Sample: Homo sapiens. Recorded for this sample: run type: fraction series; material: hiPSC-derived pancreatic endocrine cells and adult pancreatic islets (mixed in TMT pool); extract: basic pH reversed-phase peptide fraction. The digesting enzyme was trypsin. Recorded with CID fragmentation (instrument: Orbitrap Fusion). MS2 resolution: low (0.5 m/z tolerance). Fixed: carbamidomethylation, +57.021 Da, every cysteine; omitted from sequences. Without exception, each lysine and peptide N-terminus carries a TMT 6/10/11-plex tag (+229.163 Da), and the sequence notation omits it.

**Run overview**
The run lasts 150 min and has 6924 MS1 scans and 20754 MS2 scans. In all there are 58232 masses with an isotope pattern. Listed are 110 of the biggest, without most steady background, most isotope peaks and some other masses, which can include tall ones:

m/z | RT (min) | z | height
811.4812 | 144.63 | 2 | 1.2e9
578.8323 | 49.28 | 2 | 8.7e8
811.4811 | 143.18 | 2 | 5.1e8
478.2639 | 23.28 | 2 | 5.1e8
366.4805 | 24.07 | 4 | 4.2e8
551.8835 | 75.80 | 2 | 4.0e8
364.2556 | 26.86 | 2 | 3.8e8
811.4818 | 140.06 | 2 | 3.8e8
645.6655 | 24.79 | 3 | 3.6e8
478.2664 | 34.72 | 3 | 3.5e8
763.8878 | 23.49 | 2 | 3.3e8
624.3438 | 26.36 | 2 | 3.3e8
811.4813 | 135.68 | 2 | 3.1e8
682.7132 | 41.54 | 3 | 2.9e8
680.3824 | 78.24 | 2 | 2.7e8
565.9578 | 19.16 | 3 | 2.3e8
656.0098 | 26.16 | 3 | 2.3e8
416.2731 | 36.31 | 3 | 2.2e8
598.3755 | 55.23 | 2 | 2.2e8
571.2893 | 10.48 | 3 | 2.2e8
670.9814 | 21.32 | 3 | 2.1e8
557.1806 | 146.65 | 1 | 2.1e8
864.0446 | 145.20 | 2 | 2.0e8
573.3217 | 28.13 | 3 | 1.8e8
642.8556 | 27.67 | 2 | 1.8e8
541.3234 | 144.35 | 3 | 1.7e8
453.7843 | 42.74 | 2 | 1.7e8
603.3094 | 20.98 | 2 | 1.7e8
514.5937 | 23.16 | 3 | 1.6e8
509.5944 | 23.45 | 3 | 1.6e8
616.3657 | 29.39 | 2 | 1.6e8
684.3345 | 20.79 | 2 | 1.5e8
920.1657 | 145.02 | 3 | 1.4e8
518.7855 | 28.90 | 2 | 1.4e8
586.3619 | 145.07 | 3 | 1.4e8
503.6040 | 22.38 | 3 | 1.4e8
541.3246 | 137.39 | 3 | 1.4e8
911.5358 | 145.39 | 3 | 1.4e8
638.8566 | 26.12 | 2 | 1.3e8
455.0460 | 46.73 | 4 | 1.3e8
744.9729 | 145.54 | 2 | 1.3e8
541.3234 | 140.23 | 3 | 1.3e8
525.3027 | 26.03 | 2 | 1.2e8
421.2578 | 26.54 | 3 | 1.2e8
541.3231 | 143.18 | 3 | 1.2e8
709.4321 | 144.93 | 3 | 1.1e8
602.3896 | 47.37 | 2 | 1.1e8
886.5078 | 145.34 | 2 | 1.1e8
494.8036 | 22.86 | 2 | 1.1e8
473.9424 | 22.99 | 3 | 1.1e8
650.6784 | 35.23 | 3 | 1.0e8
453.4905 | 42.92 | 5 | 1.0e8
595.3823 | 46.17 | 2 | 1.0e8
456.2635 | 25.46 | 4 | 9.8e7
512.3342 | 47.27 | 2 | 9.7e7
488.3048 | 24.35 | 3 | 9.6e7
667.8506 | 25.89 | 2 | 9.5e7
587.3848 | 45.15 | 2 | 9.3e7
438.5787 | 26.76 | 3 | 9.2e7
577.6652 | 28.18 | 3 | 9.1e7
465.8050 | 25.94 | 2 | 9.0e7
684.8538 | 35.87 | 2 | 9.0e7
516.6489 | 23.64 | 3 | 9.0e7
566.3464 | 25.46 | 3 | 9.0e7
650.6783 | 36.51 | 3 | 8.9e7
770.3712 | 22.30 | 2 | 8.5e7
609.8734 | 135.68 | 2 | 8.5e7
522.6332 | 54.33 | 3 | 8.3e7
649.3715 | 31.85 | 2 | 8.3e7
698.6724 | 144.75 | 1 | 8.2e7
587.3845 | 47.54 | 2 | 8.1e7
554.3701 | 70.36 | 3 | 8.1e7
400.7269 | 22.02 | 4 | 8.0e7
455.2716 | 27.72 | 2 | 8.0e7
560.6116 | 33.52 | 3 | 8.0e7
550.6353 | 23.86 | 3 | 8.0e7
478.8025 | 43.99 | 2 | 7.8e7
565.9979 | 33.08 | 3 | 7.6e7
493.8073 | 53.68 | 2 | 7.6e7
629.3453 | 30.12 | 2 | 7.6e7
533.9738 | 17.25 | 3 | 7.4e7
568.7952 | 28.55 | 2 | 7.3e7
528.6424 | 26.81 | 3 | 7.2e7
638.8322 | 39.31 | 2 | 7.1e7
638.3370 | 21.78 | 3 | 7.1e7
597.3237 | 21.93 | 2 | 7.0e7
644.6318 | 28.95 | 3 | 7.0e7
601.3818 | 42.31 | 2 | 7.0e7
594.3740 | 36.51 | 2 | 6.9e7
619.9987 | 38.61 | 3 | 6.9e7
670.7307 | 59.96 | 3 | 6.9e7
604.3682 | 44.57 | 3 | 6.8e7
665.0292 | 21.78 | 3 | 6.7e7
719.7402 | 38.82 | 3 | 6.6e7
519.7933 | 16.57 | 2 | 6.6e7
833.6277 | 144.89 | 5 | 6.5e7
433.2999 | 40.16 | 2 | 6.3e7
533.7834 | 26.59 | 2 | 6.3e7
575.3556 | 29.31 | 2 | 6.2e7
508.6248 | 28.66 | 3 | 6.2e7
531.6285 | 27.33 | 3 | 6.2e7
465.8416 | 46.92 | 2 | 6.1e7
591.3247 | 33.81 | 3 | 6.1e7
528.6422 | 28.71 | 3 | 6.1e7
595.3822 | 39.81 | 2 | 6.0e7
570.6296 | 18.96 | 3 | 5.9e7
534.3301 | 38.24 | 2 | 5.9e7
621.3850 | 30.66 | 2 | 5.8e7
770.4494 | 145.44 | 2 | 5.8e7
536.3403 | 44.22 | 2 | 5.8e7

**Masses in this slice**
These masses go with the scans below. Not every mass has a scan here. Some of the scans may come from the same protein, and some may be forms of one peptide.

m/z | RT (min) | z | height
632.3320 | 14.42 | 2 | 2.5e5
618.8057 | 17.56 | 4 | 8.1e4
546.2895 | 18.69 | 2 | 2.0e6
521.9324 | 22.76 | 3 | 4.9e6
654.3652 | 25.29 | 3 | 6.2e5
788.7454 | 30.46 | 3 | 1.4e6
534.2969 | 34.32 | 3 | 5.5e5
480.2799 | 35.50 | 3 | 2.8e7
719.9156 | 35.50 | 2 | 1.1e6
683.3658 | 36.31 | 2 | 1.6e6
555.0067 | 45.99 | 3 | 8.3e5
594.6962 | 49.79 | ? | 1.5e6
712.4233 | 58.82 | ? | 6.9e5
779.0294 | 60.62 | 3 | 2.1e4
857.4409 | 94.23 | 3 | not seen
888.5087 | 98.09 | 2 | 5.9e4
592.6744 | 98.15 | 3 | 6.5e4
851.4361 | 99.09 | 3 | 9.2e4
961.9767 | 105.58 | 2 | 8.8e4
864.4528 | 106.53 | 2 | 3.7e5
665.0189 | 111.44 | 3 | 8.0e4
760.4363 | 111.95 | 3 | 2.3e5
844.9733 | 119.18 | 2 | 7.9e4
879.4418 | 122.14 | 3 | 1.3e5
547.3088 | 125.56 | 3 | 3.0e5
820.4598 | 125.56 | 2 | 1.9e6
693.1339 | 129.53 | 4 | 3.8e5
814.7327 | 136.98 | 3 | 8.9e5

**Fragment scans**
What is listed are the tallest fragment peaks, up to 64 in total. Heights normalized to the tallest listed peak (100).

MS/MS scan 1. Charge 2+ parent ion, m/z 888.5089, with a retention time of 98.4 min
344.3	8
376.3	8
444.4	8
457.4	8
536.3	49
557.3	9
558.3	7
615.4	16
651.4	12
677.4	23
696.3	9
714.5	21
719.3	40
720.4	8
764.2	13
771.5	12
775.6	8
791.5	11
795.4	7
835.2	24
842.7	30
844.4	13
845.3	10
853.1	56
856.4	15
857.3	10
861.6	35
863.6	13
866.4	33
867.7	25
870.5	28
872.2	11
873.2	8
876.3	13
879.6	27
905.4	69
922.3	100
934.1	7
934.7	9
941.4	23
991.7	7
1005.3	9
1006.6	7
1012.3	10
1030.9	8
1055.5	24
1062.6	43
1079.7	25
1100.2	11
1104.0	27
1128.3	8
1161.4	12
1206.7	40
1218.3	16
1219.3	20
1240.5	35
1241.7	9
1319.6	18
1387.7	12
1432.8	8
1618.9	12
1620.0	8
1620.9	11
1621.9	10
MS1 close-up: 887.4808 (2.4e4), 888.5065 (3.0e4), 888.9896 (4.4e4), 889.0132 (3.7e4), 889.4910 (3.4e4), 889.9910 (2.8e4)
Likeliest peptide: NLGTVGAVALDCK
ID confidence: secure, 99%
Explained peaks:
  376.3 y1
  536.3 y2
  651.4 y3
  764.2 y4
  835.2 y5
  934.7 y6
  1062.6 y8
  1319.6 y11
  1432.8 y12
  344.3 b1
  457.4 b2
  615.4 b4
  714.5 b5
  771.5 b6
  842.7 b7
  941.4 b8
  1240.5 b11
  696.3 b5-18
  879.6 precursor-18^2
  1241.7 b11 13C

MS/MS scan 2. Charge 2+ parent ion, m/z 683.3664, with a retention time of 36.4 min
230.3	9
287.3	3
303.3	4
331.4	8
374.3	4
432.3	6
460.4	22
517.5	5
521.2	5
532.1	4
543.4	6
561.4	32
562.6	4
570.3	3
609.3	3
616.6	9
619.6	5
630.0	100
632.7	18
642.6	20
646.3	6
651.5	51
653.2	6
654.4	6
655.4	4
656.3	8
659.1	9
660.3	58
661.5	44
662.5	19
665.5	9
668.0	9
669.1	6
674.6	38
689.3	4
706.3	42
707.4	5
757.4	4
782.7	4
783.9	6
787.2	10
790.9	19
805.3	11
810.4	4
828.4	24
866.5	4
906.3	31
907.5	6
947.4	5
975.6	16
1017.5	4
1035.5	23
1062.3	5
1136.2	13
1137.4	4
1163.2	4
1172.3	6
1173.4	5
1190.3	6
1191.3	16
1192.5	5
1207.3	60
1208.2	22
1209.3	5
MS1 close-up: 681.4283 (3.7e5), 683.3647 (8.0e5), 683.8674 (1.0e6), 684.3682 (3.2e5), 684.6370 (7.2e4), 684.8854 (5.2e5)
Likeliest peptide: TETVPAFSER
ID confidence: secure, 99%
Explained peaks:
  609.3 y5
  706.3 y6
  805.3 y7
  906.3 y8
  1035.5 y9
  331.4 b1
  460.4 b2
  561.4 b3
  660.3 b4
  757.4 b5
  828.4 b6
  975.6 b7
  374.3 y3-17
  521.2 y4-17
  689.3 y6-17
  1017.5 y9-18
  543.4 b3-18
  810.4 b6-18
  303.3 a1
  432.3 a2
  674.6 precursor-18^2
  707.4 y6 13C
  907.5 y8 13C

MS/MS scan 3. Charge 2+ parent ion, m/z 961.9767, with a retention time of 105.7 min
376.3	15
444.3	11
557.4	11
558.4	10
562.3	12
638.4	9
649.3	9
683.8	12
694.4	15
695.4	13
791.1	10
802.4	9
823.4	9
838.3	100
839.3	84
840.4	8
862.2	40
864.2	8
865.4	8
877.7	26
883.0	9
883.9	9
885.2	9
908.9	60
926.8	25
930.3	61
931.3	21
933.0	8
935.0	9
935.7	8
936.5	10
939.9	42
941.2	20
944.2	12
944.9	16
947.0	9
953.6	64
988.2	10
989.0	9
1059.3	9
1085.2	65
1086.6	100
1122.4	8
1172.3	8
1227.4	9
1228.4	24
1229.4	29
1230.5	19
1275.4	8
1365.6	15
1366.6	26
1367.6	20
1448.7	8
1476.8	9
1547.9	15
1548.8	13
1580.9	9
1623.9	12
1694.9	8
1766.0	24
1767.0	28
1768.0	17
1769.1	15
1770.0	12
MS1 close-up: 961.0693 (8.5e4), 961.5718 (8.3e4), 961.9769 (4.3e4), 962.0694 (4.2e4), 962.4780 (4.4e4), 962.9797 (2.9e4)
Likeliest peptide: AFNSSSFN[Deamidated]SNTFLTR
ID confidence: uncertain, 60%
Explained peaks:
  838.3 y7
  562.3 b3
  649.3 b4
  823.4 b6
  1085.2 b8
  1172.3 b9

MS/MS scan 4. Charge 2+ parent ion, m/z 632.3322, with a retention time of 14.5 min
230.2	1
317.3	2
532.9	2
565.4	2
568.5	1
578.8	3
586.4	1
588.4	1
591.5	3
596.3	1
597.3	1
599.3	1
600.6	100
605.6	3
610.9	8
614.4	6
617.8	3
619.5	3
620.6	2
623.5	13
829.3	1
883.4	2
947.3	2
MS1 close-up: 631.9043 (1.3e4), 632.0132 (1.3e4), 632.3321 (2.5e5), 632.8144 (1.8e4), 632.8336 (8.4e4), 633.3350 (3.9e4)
Likeliest peptide: SPGTQEM[Oxidation]LR
ID confidence: probable, 90%
Explained peaks:
  947.3 y8
  317.3 b1
  829.3 b6
  623.5 precursor-18^2

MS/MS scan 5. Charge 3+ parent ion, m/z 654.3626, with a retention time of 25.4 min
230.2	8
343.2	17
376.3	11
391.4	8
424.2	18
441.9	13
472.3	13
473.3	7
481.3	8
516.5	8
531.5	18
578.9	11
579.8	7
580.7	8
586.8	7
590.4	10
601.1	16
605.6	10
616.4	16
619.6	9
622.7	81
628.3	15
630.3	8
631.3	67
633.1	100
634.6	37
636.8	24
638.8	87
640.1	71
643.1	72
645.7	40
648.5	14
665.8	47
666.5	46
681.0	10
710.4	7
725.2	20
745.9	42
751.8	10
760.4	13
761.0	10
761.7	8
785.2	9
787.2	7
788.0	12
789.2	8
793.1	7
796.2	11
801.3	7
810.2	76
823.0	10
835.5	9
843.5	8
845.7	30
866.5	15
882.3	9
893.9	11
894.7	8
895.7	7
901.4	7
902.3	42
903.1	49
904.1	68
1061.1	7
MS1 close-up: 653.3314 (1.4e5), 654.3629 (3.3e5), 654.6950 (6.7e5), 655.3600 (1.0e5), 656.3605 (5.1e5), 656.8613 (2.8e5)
Likeliest peptide: SAAGDTGITKEEAPR
ID confidence: secure, 99%
Explained peaks:
  343.2 y3
  472.3 y4
  601.1 y5
  586.8 y8^2
  665.8 y10^2
  751.8 y12^2
  823.0 y14^2
  631.3 b5
  902.3 b8
  681.0 b10^2
  745.9 b11^2
  810.2 b12^2
  845.7 b13^2
  893.9 b14^2
  648.5 precursor-18^3

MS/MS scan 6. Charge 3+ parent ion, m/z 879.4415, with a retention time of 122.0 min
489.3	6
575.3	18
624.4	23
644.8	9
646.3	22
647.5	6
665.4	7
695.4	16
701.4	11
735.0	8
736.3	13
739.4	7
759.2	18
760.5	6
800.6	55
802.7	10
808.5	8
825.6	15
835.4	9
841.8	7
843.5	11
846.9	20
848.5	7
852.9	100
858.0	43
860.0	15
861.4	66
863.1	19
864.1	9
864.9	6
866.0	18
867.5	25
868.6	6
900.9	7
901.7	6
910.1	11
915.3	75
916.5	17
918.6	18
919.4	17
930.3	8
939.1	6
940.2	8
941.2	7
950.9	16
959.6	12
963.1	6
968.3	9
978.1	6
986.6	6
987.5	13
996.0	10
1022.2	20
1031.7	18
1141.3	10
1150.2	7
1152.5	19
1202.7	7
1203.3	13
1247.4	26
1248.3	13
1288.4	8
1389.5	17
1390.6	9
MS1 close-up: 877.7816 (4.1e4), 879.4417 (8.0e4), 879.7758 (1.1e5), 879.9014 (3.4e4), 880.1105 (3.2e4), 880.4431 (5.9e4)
Likeliest peptide: AAETVVDPEM[Oxidation]TPYLDIANQTGR
ID confidence: secure, 99%
Explained peaks:
  575.3 y5
  646.3 y6
  759.2 y7
  1247.4 y11
  624.4 y11^2
  861.4 y15^2
  968.3 y17^2
  701.4 b5
  800.6 b6
  915.3 b7
  1288.4 b10
  1389.5 b11
  695.4 b11^2
  825.6 b13^2
  996.0 b16^2
  1031.7 b17^2
  1152.5 b19^2
  1203.3 b20^2
  739.4 y13-18^2
  735.0 b12-18^2
  930.3 b15-18^2
  852.9 y15-17^2 or y15-18^2
  647.5 y6 13C
  916.5 b7 13C
  1248.3 y11 13C
  1390.6 b11 13C

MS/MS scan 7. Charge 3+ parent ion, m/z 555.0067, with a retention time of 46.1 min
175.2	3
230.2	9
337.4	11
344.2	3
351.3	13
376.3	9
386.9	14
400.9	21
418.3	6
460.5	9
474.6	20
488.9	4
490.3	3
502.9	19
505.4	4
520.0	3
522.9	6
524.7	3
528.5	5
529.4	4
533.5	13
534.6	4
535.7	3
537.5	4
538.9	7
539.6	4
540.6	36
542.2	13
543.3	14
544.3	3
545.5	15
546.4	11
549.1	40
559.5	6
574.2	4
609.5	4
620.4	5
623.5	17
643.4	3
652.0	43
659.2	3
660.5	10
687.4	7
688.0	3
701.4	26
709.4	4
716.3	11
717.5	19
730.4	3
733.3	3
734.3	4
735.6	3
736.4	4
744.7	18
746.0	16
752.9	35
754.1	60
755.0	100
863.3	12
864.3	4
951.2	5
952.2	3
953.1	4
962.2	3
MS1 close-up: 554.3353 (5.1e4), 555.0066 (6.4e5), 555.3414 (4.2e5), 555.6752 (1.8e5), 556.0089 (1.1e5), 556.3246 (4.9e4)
Likeliest peptide: NKVFGLQGVSR
ID confidence: secure, 99%
Explained peaks:
  175.2 y1
  418.3 y4
  659.2 y6
  716.3 y7
  863.3 y8
  660.5 y10^2
  351.3 b2^2
  400.9 b3^2
  474.6 b4^2
  502.9 b5^2
  559.5 b6^2
  623.5 b7^2
  652.0 b8^2
  744.7 b10^2
  701.4 b2 or b9^2
  549.1 precursor-18^3
  864.3 y8 13C

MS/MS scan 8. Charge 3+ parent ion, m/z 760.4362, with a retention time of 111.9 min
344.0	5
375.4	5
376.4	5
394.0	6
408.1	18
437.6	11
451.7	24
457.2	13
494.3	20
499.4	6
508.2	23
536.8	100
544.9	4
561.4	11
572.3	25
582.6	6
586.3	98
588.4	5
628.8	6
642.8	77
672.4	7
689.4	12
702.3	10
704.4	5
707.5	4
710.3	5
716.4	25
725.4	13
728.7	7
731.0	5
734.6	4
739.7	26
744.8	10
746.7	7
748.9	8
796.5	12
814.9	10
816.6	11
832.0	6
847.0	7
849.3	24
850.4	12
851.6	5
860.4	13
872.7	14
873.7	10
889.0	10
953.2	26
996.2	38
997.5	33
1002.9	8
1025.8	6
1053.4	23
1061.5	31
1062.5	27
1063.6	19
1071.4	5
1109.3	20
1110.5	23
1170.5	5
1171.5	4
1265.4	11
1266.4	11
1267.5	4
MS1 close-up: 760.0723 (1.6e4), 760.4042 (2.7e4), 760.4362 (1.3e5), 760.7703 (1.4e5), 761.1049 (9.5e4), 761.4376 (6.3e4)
Likeliest peptide: KVQSLGVLFCQGEVTR
ID confidence: secure, 99%
Explained peaks:
  561.4 y5
  849.3 y7
  996.2 y8
  1109.3 y9
  1265.4 y11
  847.0 y15^2
  1071.4 b6
  536.8 b6^2
  1170.5 b7
  586.3 b7^2
  642.8 b8^2
  716.4 b9^2
  860.4 b11^2
  889.0 b12^2
  953.2 b13^2
  1002.9 b14^2
  997.5 b5-17
  689.4 y6 or y12^2
  1053.4 b6-18 or b15^2
  850.4 y7 13C
  1171.5 b7 13C

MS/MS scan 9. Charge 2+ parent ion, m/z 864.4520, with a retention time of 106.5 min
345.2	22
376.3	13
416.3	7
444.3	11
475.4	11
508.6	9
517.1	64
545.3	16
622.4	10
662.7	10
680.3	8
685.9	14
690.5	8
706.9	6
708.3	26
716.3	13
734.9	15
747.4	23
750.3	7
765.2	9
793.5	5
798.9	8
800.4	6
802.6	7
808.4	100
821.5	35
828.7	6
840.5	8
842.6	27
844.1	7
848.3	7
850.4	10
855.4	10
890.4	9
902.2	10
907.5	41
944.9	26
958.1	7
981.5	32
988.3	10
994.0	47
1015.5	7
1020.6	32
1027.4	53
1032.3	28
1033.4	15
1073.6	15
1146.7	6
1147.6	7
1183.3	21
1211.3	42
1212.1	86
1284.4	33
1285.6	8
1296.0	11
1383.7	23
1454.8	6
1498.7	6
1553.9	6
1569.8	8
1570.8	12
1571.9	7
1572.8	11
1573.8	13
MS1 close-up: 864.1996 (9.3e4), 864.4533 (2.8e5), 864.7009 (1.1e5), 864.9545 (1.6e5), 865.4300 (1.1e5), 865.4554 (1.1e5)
Likeliest peptide: DVTYICPFTGAVR
ID confidence: secure, 99%
Explained peaks:
  747.4 y7
  907.5 y8
  1020.6 y9
  1284.4 y11
  444.3 b2
  545.3 b3
  708.3 b4
  821.5 b5
  981.5 b6
  1454.8 b11
  1553.9 b12
  890.4 y8-17
  690.5 b4-18
  416.3 a2
  680.3 a4
  793.5 a5
  345.2 b1 or y3
  1383.7 y12 or b10
  855.4 precursor-18^2
  1285.6 y11 13C

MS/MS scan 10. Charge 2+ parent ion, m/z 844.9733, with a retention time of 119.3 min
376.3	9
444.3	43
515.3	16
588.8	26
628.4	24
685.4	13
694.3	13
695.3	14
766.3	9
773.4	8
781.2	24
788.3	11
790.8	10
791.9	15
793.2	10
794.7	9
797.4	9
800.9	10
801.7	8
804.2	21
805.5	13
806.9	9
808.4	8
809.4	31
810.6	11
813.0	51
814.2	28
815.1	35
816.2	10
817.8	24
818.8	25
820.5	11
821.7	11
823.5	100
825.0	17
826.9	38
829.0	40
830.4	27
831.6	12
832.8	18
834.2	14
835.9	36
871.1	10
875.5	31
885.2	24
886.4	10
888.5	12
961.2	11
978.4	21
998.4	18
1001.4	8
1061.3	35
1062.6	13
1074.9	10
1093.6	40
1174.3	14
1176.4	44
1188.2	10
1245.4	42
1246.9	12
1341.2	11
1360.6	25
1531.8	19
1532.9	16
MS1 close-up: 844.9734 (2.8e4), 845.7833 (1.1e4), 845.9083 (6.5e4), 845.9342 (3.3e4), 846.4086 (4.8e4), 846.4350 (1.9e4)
Likeliest peptide: VDALGEALQTTVSR
ID confidence: secure, 99%
Explained peaks:
  804.2 y7
  875.5 y8
  1061.3 y10
  1174.3 y11
  1245.4 y12
  1360.6 y13
  444.3 b2
  515.3 b3
  685.4 b5
  885.2 b7
  998.4 b8
  835.9 precursor-18^2
  886.4 b7 13C

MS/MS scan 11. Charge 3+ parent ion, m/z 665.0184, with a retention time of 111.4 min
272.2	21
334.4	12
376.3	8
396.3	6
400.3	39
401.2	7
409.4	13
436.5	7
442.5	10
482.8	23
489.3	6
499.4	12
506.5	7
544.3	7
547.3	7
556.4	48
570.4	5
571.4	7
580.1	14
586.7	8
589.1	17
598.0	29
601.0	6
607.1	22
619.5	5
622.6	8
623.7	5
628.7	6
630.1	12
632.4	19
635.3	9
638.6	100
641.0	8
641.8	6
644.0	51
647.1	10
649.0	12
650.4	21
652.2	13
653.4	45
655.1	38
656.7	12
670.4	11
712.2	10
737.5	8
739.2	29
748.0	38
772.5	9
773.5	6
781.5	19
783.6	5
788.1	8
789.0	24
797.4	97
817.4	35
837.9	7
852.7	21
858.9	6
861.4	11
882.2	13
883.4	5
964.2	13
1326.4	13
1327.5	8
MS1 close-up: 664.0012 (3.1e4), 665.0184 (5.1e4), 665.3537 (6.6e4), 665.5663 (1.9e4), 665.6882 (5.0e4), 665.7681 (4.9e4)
Likeliest peptide: LVEVM[Oxidation]FM[Oxidation]TNPAVQPR
ID confidence: secure, 99%
Explained peaks:
  272.2 y2
  400.3 y3
  499.4 y4
  570.4 y5
  334.4 y6^2
  781.5 y7
  589.1 y10^2
  571.4 b3
  670.4 b4
  817.4 b5
  409.4 b5^2
  482.8 b6^2
  556.4 b7^2
  607.1 b8^2
  748.0 b11^2
  797.4 b12^2
  861.4 b13^2
  650.4 y6-17
  547.3 b7-18^2
  598.0 b8-18^2
  655.1 b9-18^2
  712.2 y12^2 or b10^2
  401.2 y3 13C

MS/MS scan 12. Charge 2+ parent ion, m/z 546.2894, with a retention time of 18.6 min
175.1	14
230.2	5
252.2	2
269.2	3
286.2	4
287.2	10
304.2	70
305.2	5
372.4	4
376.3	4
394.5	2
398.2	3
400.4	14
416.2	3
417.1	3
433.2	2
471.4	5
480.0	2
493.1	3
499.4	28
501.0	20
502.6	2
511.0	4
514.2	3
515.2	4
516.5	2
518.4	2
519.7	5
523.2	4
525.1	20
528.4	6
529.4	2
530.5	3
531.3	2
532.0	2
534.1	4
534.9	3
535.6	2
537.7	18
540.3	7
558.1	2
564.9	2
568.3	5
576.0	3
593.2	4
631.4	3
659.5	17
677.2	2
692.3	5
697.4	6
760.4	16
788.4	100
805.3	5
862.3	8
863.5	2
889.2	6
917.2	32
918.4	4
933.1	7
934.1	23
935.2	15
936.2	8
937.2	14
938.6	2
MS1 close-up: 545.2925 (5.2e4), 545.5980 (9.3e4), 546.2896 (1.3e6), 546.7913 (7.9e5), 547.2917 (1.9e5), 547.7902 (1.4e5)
Likeliest peptide: GLVCEER
ID confidence: secure, 99%
Explained peaks:
  175.1 y1
  304.2 y2
  433.2 y3
  593.2 y4
  692.3 y5
  287.2 b1
  400.4 b2
  499.4 b3
  659.5 b4
  788.4 b5
  286.2 y2-18
  416.2 y3-17
  372.4 a2
  471.4 a3
  631.4 a4
  760.4 a5

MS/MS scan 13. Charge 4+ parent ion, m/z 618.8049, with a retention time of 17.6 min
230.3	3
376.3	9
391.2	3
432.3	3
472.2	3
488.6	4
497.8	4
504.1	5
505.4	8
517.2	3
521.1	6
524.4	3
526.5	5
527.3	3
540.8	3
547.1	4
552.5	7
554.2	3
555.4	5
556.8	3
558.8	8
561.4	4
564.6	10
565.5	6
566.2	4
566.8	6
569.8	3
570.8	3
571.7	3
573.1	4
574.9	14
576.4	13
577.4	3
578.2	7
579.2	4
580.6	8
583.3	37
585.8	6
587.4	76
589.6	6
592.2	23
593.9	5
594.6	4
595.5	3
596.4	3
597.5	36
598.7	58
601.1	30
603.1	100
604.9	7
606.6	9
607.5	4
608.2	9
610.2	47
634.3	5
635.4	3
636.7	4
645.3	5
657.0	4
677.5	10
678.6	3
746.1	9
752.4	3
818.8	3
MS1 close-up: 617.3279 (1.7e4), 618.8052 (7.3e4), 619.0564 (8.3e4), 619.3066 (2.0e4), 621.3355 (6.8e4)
Likeliest peptide: KM[Oxidation]EPYDDHSNM[Oxidation]EEK
ID confidence: secure, 99%
Explained peaks:
  376.3 y1
  505.4 y2
  634.3 y3
  580.6 y12^3
  587.4 b1
  677.5 b7^2
  746.1 b8^2

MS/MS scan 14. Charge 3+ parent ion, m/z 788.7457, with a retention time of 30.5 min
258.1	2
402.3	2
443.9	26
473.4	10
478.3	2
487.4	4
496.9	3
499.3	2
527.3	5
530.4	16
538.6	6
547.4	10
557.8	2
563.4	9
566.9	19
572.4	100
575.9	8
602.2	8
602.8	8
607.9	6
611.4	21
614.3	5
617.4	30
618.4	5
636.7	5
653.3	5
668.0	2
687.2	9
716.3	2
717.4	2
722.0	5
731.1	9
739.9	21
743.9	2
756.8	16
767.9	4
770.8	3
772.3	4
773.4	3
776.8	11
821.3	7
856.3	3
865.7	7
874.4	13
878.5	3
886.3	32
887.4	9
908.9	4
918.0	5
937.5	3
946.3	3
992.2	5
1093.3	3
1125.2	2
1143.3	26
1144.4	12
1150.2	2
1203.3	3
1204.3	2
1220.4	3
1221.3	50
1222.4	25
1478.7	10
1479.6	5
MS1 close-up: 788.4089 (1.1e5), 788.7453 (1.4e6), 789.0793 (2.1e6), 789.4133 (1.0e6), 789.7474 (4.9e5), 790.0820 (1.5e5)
Likeliest peptide: DGPPGPAGNTGAP[Oxidation]GSP[Oxidation]GVSGPK
ID confidence: favoured, 75%
Explained peaks:
  473.4 y2
  530.4 y3
  617.4 y4
  716.3 y5
  886.3 y7
  443.9 y7^2
  487.4 y8^2
  572.4 y10^2
  607.9 y11^2
  772.3 y15^2
  402.3 b2
  499.3 b3
  653.3 b5
  821.3 b7
  878.5 b8
  547.4 b10^2
  575.9 b11^2
  611.4 b12^2
  668.0 b13^2
  1478.7 b15
  739.9 b15^2
  874.4 b18^2
  918.0 b19^2
  566.9 b11-18^2
  731.1 b15-18^2
  908.9 b19-18^2
  937.5 b20-18^2
  687.2 y13^2 or b14-18^2
  618.4 y4 13C
  887.4 y7 13C
  1479.6 b15 13C

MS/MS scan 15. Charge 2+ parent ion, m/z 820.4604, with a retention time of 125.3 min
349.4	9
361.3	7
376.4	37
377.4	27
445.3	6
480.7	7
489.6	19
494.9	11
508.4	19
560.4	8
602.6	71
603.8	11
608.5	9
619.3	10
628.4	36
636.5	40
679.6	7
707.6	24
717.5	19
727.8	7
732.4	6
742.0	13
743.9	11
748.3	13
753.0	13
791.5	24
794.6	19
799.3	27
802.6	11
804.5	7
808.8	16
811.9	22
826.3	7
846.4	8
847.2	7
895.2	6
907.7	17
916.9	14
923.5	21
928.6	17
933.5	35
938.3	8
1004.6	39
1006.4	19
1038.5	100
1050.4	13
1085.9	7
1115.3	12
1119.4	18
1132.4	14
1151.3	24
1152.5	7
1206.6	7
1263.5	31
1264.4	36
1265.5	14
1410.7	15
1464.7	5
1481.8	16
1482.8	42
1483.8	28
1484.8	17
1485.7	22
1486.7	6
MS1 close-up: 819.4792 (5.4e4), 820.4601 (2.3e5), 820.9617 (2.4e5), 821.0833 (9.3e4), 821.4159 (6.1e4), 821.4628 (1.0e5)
Likeliest peptide: FMQASEDLLK
ID confidence: secure, 99%
Explained peaks:
  376.4 y1
  489.6 y2
  602.6 y3
  717.5 y4
  933.5 y6
  1004.6 y7
  1263.5 y9
  508.4 b2
  636.5 b3
  707.6 b4
  794.6 b5
  923.5 b6
  1038.5 b7
  619.3 b3-17
  349.4 a1
  608.5 a3
  679.6 a4
  811.9 precursor-18^2

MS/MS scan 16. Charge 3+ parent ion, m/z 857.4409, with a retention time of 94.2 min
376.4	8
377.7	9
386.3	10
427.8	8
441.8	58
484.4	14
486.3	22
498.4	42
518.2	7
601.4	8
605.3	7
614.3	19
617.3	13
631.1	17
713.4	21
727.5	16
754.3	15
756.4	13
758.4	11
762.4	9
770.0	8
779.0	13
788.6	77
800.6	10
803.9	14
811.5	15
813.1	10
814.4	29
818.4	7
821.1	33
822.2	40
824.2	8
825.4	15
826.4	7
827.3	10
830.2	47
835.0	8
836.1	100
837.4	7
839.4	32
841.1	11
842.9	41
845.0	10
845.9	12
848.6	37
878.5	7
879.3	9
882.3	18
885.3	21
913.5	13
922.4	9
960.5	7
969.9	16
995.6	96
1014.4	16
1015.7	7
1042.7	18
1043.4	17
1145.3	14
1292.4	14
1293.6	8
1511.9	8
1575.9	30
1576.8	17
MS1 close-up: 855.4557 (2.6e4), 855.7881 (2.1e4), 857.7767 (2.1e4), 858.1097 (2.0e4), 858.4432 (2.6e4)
Likeliest peptide: QCVHQIPSVM[Oxidation]MEASIQPITR
ID confidence: probable, 95%
Explained peaks:
  486.3 y4
  614.3 y5
  727.5 y6
  814.4 y7
  885.3 y8
  1014.4 y9
  1292.4 y11
  1575.9 y14
  788.6 y14^2
  845.0 y15^2
  518.2 b2
  617.3 b3
  754.3 b4
  377.7 b4^2
  882.3 b5
  441.8 b5^2
  995.6 b6
  498.4 b6^2
  713.4 b10^2
  779.0 b11^2
  879.3 b13^2
  922.4 b14^2
  836.1 y15-18^2
  770.0 b11-18^2
  913.5 b14-18^2
  969.9 b15-18^2
  1293.6 y11 13C
  1576.8 y14 13C

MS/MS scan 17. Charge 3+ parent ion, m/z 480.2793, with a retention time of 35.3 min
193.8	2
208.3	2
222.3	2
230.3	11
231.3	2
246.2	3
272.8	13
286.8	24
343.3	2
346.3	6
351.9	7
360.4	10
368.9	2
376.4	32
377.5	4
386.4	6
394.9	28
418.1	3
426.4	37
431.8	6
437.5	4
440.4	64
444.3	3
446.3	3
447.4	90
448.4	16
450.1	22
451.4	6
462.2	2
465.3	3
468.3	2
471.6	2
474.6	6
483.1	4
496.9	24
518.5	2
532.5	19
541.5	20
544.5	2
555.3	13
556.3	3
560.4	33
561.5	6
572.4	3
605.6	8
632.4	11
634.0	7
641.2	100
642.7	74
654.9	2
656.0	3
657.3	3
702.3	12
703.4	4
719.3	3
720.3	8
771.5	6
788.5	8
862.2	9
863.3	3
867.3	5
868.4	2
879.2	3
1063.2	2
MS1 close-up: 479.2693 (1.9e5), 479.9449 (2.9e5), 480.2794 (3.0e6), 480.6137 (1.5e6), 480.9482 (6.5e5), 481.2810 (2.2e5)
Likeliest peptide: RGEFCIAK
ID confidence: secure, 99%
Explained peaks:
  376.4 y1
  447.4 y2
  560.4 y3
  720.3 y4
  386.4 b1
  222.3 b2^2
  572.4 b3
  286.8 b3^2
  360.4 b4^2
  440.4 b5^2
  496.9 b6^2
  532.5 b7^2
  555.3 b3-17
  377.5 y1 13C
  448.4 y2 13C
  556.3 b3-17 13C
  561.5 y3 13C

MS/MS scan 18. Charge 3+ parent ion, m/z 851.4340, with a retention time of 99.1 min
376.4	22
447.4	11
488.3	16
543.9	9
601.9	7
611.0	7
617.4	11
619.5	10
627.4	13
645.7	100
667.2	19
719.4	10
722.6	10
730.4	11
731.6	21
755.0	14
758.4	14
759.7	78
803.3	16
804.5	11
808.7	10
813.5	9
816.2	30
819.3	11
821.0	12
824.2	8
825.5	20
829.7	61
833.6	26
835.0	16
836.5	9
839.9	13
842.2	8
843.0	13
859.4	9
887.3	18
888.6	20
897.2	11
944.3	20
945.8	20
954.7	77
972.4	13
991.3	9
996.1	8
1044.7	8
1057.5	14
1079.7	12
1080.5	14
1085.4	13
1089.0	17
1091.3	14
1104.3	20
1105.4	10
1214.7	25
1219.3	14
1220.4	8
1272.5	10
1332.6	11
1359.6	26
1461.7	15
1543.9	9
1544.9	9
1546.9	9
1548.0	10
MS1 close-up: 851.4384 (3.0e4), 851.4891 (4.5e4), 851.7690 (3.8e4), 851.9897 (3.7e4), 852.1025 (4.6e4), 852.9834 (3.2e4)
Likeliest peptide: NNESESTLDLEGFQNPTAK
ID confidence: secure, 99%
Explained peaks:
  376.4 y1
  447.4 y2
  645.7 y4
  887.3 y6
  611.0 y9^2
  803.3 b5
  991.3 b7
  1332.6 b10
  1461.7 b11
  731.6 b11^2
  833.6 b13^2
  954.7 b15^2
  1089.0 b18^2
  627.4 y4-18
  824.2 b13-18^2
  888.6 b14-18^2
  1044.7 b17-18^2
  667.2 b10^2 or y10^2
  759.7 b12^2 or y5

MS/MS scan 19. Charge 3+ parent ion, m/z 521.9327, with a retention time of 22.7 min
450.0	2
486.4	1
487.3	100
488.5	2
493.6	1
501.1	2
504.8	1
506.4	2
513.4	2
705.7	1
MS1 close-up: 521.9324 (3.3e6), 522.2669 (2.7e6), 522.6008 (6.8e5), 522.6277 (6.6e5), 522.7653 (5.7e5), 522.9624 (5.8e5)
Likeliest peptide: no peptide assigned

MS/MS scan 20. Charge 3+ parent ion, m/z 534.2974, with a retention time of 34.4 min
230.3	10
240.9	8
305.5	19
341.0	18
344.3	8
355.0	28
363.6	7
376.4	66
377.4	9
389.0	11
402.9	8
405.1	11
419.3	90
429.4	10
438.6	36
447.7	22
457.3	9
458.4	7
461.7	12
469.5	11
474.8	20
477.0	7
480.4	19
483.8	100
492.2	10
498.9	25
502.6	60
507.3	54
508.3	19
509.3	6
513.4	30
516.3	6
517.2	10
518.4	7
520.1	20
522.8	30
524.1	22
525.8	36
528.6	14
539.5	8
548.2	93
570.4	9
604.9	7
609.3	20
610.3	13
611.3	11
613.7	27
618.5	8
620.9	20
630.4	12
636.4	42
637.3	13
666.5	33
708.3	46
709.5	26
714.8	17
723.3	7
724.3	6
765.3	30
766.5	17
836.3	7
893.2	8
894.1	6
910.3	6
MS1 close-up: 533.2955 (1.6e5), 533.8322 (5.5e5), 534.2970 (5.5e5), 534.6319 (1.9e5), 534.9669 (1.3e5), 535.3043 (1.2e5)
Likeliest peptide: IHEVQEEMK
ID confidence: secure, 98%
Explained peaks:
  376.4 y1
  507.3 y2
  636.4 y3
  765.3 y4
  447.7 y5^2
  480.4 b2
  240.9 b2^2
  609.3 b3
  305.5 b3^2
  708.3 b4
  355.0 b4^2
  548.2 b7^2
  613.7 b8^2
  528.6 precursor-18^3
  377.4 y1 13C
  508.3 y2 13C
  637.3 y3 13C
  766.5 y4 13C

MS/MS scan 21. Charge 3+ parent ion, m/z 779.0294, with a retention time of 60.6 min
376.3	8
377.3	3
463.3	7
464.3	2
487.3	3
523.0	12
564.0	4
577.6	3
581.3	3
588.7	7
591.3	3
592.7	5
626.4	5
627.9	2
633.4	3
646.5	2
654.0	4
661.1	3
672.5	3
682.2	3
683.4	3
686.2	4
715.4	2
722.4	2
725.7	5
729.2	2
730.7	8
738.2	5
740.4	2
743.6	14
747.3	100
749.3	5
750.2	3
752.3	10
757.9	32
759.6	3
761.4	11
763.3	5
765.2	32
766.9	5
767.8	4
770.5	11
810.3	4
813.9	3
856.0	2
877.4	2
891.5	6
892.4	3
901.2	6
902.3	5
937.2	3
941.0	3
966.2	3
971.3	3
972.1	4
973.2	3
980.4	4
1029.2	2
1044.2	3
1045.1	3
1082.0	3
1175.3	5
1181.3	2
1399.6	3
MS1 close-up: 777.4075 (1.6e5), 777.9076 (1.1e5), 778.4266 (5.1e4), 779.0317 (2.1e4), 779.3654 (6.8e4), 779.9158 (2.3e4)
Likeliest peptide: SGLNEDQAMMQDCYSK
ID confidence: probable, 90%
Explained peaks:
  376.3 y1
  463.3 y2
  626.4 y3
  646.5 y8^2
  487.3 b3
  523.0 b8^2
  377.3 y1 13C
  464.3 y2 13C

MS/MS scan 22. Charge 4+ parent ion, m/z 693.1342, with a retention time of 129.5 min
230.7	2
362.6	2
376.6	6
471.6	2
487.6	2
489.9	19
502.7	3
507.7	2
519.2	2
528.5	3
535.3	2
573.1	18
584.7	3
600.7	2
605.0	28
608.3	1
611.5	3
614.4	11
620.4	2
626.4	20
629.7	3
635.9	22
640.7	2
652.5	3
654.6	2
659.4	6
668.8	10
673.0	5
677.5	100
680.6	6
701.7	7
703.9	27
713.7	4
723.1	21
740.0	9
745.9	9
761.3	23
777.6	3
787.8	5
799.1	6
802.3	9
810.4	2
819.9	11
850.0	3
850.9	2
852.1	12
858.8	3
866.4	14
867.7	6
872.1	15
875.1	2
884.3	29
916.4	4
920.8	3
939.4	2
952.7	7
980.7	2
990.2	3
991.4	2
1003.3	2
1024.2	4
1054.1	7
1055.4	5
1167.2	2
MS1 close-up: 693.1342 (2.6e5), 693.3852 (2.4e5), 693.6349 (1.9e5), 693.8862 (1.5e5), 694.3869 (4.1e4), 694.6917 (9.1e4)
Likeliest peptide: FM[Oxidation]QASEDLLKEHYVDLK
ID confidence: secure, 99%
Explained peaks:
  866.4 y5
  745.9 y8^2
  802.3 y9^2
  858.8 y10^2
  980.7 y12^2
  1024.2 y13^2
  723.1 b4
  810.4 b5
  939.4 b6
  640.7 b9^2
  819.9 b10^2
  884.3 b11^2
  761.3 b15^3
  677.5 y13-17^3 or y13-18^3

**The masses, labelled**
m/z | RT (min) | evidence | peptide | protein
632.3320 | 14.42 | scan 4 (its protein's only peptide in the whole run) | SPGTQEM[Oxidation]LR | POLR1A (rests on one peptide)
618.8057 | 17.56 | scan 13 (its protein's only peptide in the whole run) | KM[Oxidation]EPYDDHSNM[Oxidation]EEK | HAUS6 (rests on one peptide)
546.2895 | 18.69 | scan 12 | GLVCEER | GDAP1L1
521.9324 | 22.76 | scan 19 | unlabelled | -
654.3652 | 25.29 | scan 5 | SAAGDTGITKEEAPR | TUT7
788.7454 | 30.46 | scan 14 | DGPPGPAGNTGAP[Oxidation]GSP[Oxidation]GVSGPK (uncertain) | COL3A1, if the peptide is right
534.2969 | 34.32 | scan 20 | IHEVQEEMK | UBE4B
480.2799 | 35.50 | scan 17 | RGEFCIAK | SND1
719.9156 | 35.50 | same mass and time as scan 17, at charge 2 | RGEFCIAK | SND1
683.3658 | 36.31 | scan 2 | TETVPAFSER | SND1
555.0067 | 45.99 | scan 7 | NKVFGLQGVSR | CRMP1
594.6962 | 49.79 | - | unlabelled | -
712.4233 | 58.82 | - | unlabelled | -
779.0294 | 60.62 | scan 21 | SGLNEDQAMMQDCYSK | SMG1
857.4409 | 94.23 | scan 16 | QCVHQIPSVM[Oxidation]MEASIQPITR | ASCC3
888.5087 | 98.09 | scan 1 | NLGTVGAVALDCK | ASRGL1
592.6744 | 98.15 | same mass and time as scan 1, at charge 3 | NLGTVGAVALDCK | ASRGL1
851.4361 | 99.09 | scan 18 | NNESESTLDLEGFQNPTAK | TUT7
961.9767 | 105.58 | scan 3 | AFNSSSFN[Deamidated]SNTFLTR (uncertain) | RANGAP1, if the peptide is right
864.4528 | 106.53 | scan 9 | DVTYICPFTGAVR | MTMR2
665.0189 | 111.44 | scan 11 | LVEVM[Oxidation]FM[Oxidation]TNPAVQPR | UBE4B
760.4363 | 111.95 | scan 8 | KVQSLGVLFCQGEVTR | FOXRED1
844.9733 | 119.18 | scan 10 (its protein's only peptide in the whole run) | VDALGEALQTTVSR | UBASH3B (rests on one peptide)
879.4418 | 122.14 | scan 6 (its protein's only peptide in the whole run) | AAETVVDPEM[Oxidation]TPYLDIANQTGR | NUB1 (rests on one peptide)
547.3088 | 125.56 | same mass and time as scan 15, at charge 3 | FMQASEDLLK | NME2 (or a close relative)
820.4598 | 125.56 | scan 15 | FMQASEDLLK | NME2 (or a close relative)
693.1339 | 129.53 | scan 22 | FM[Oxidation]QASEDLLKEHYVDLK | NME2 (or a close relative)
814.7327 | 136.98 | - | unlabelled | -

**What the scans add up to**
- Scans 2 and 17: 2 peptides of Staphylococcal nuclease domain-containing protein 1 (SND1, Q7KZF4). These scans cover residues 429-438 and 732-739 of its 910 residues.
- Scans 5 and 18: 2 peptides of Terminal uridylyltransferase 7 (TUT7, Q5VYS8). These scans cover residues 514-528 and 780-798 of its 1495 residues.
- Scans 11 and 20: 2 peptides of Ubiquitin conjugation factor E4 B (UBE4B, O95155). These scans cover residues 934-948 and 1048-1056 of its 1302 residues.
- Scans 15 and 22: 2 peptides of Isoform 3 of Nucleoside diphosphate kinase B (NME2, P22392-2). These scans cover residues 40-56 of its 267 residues. Each could also come from a close relative.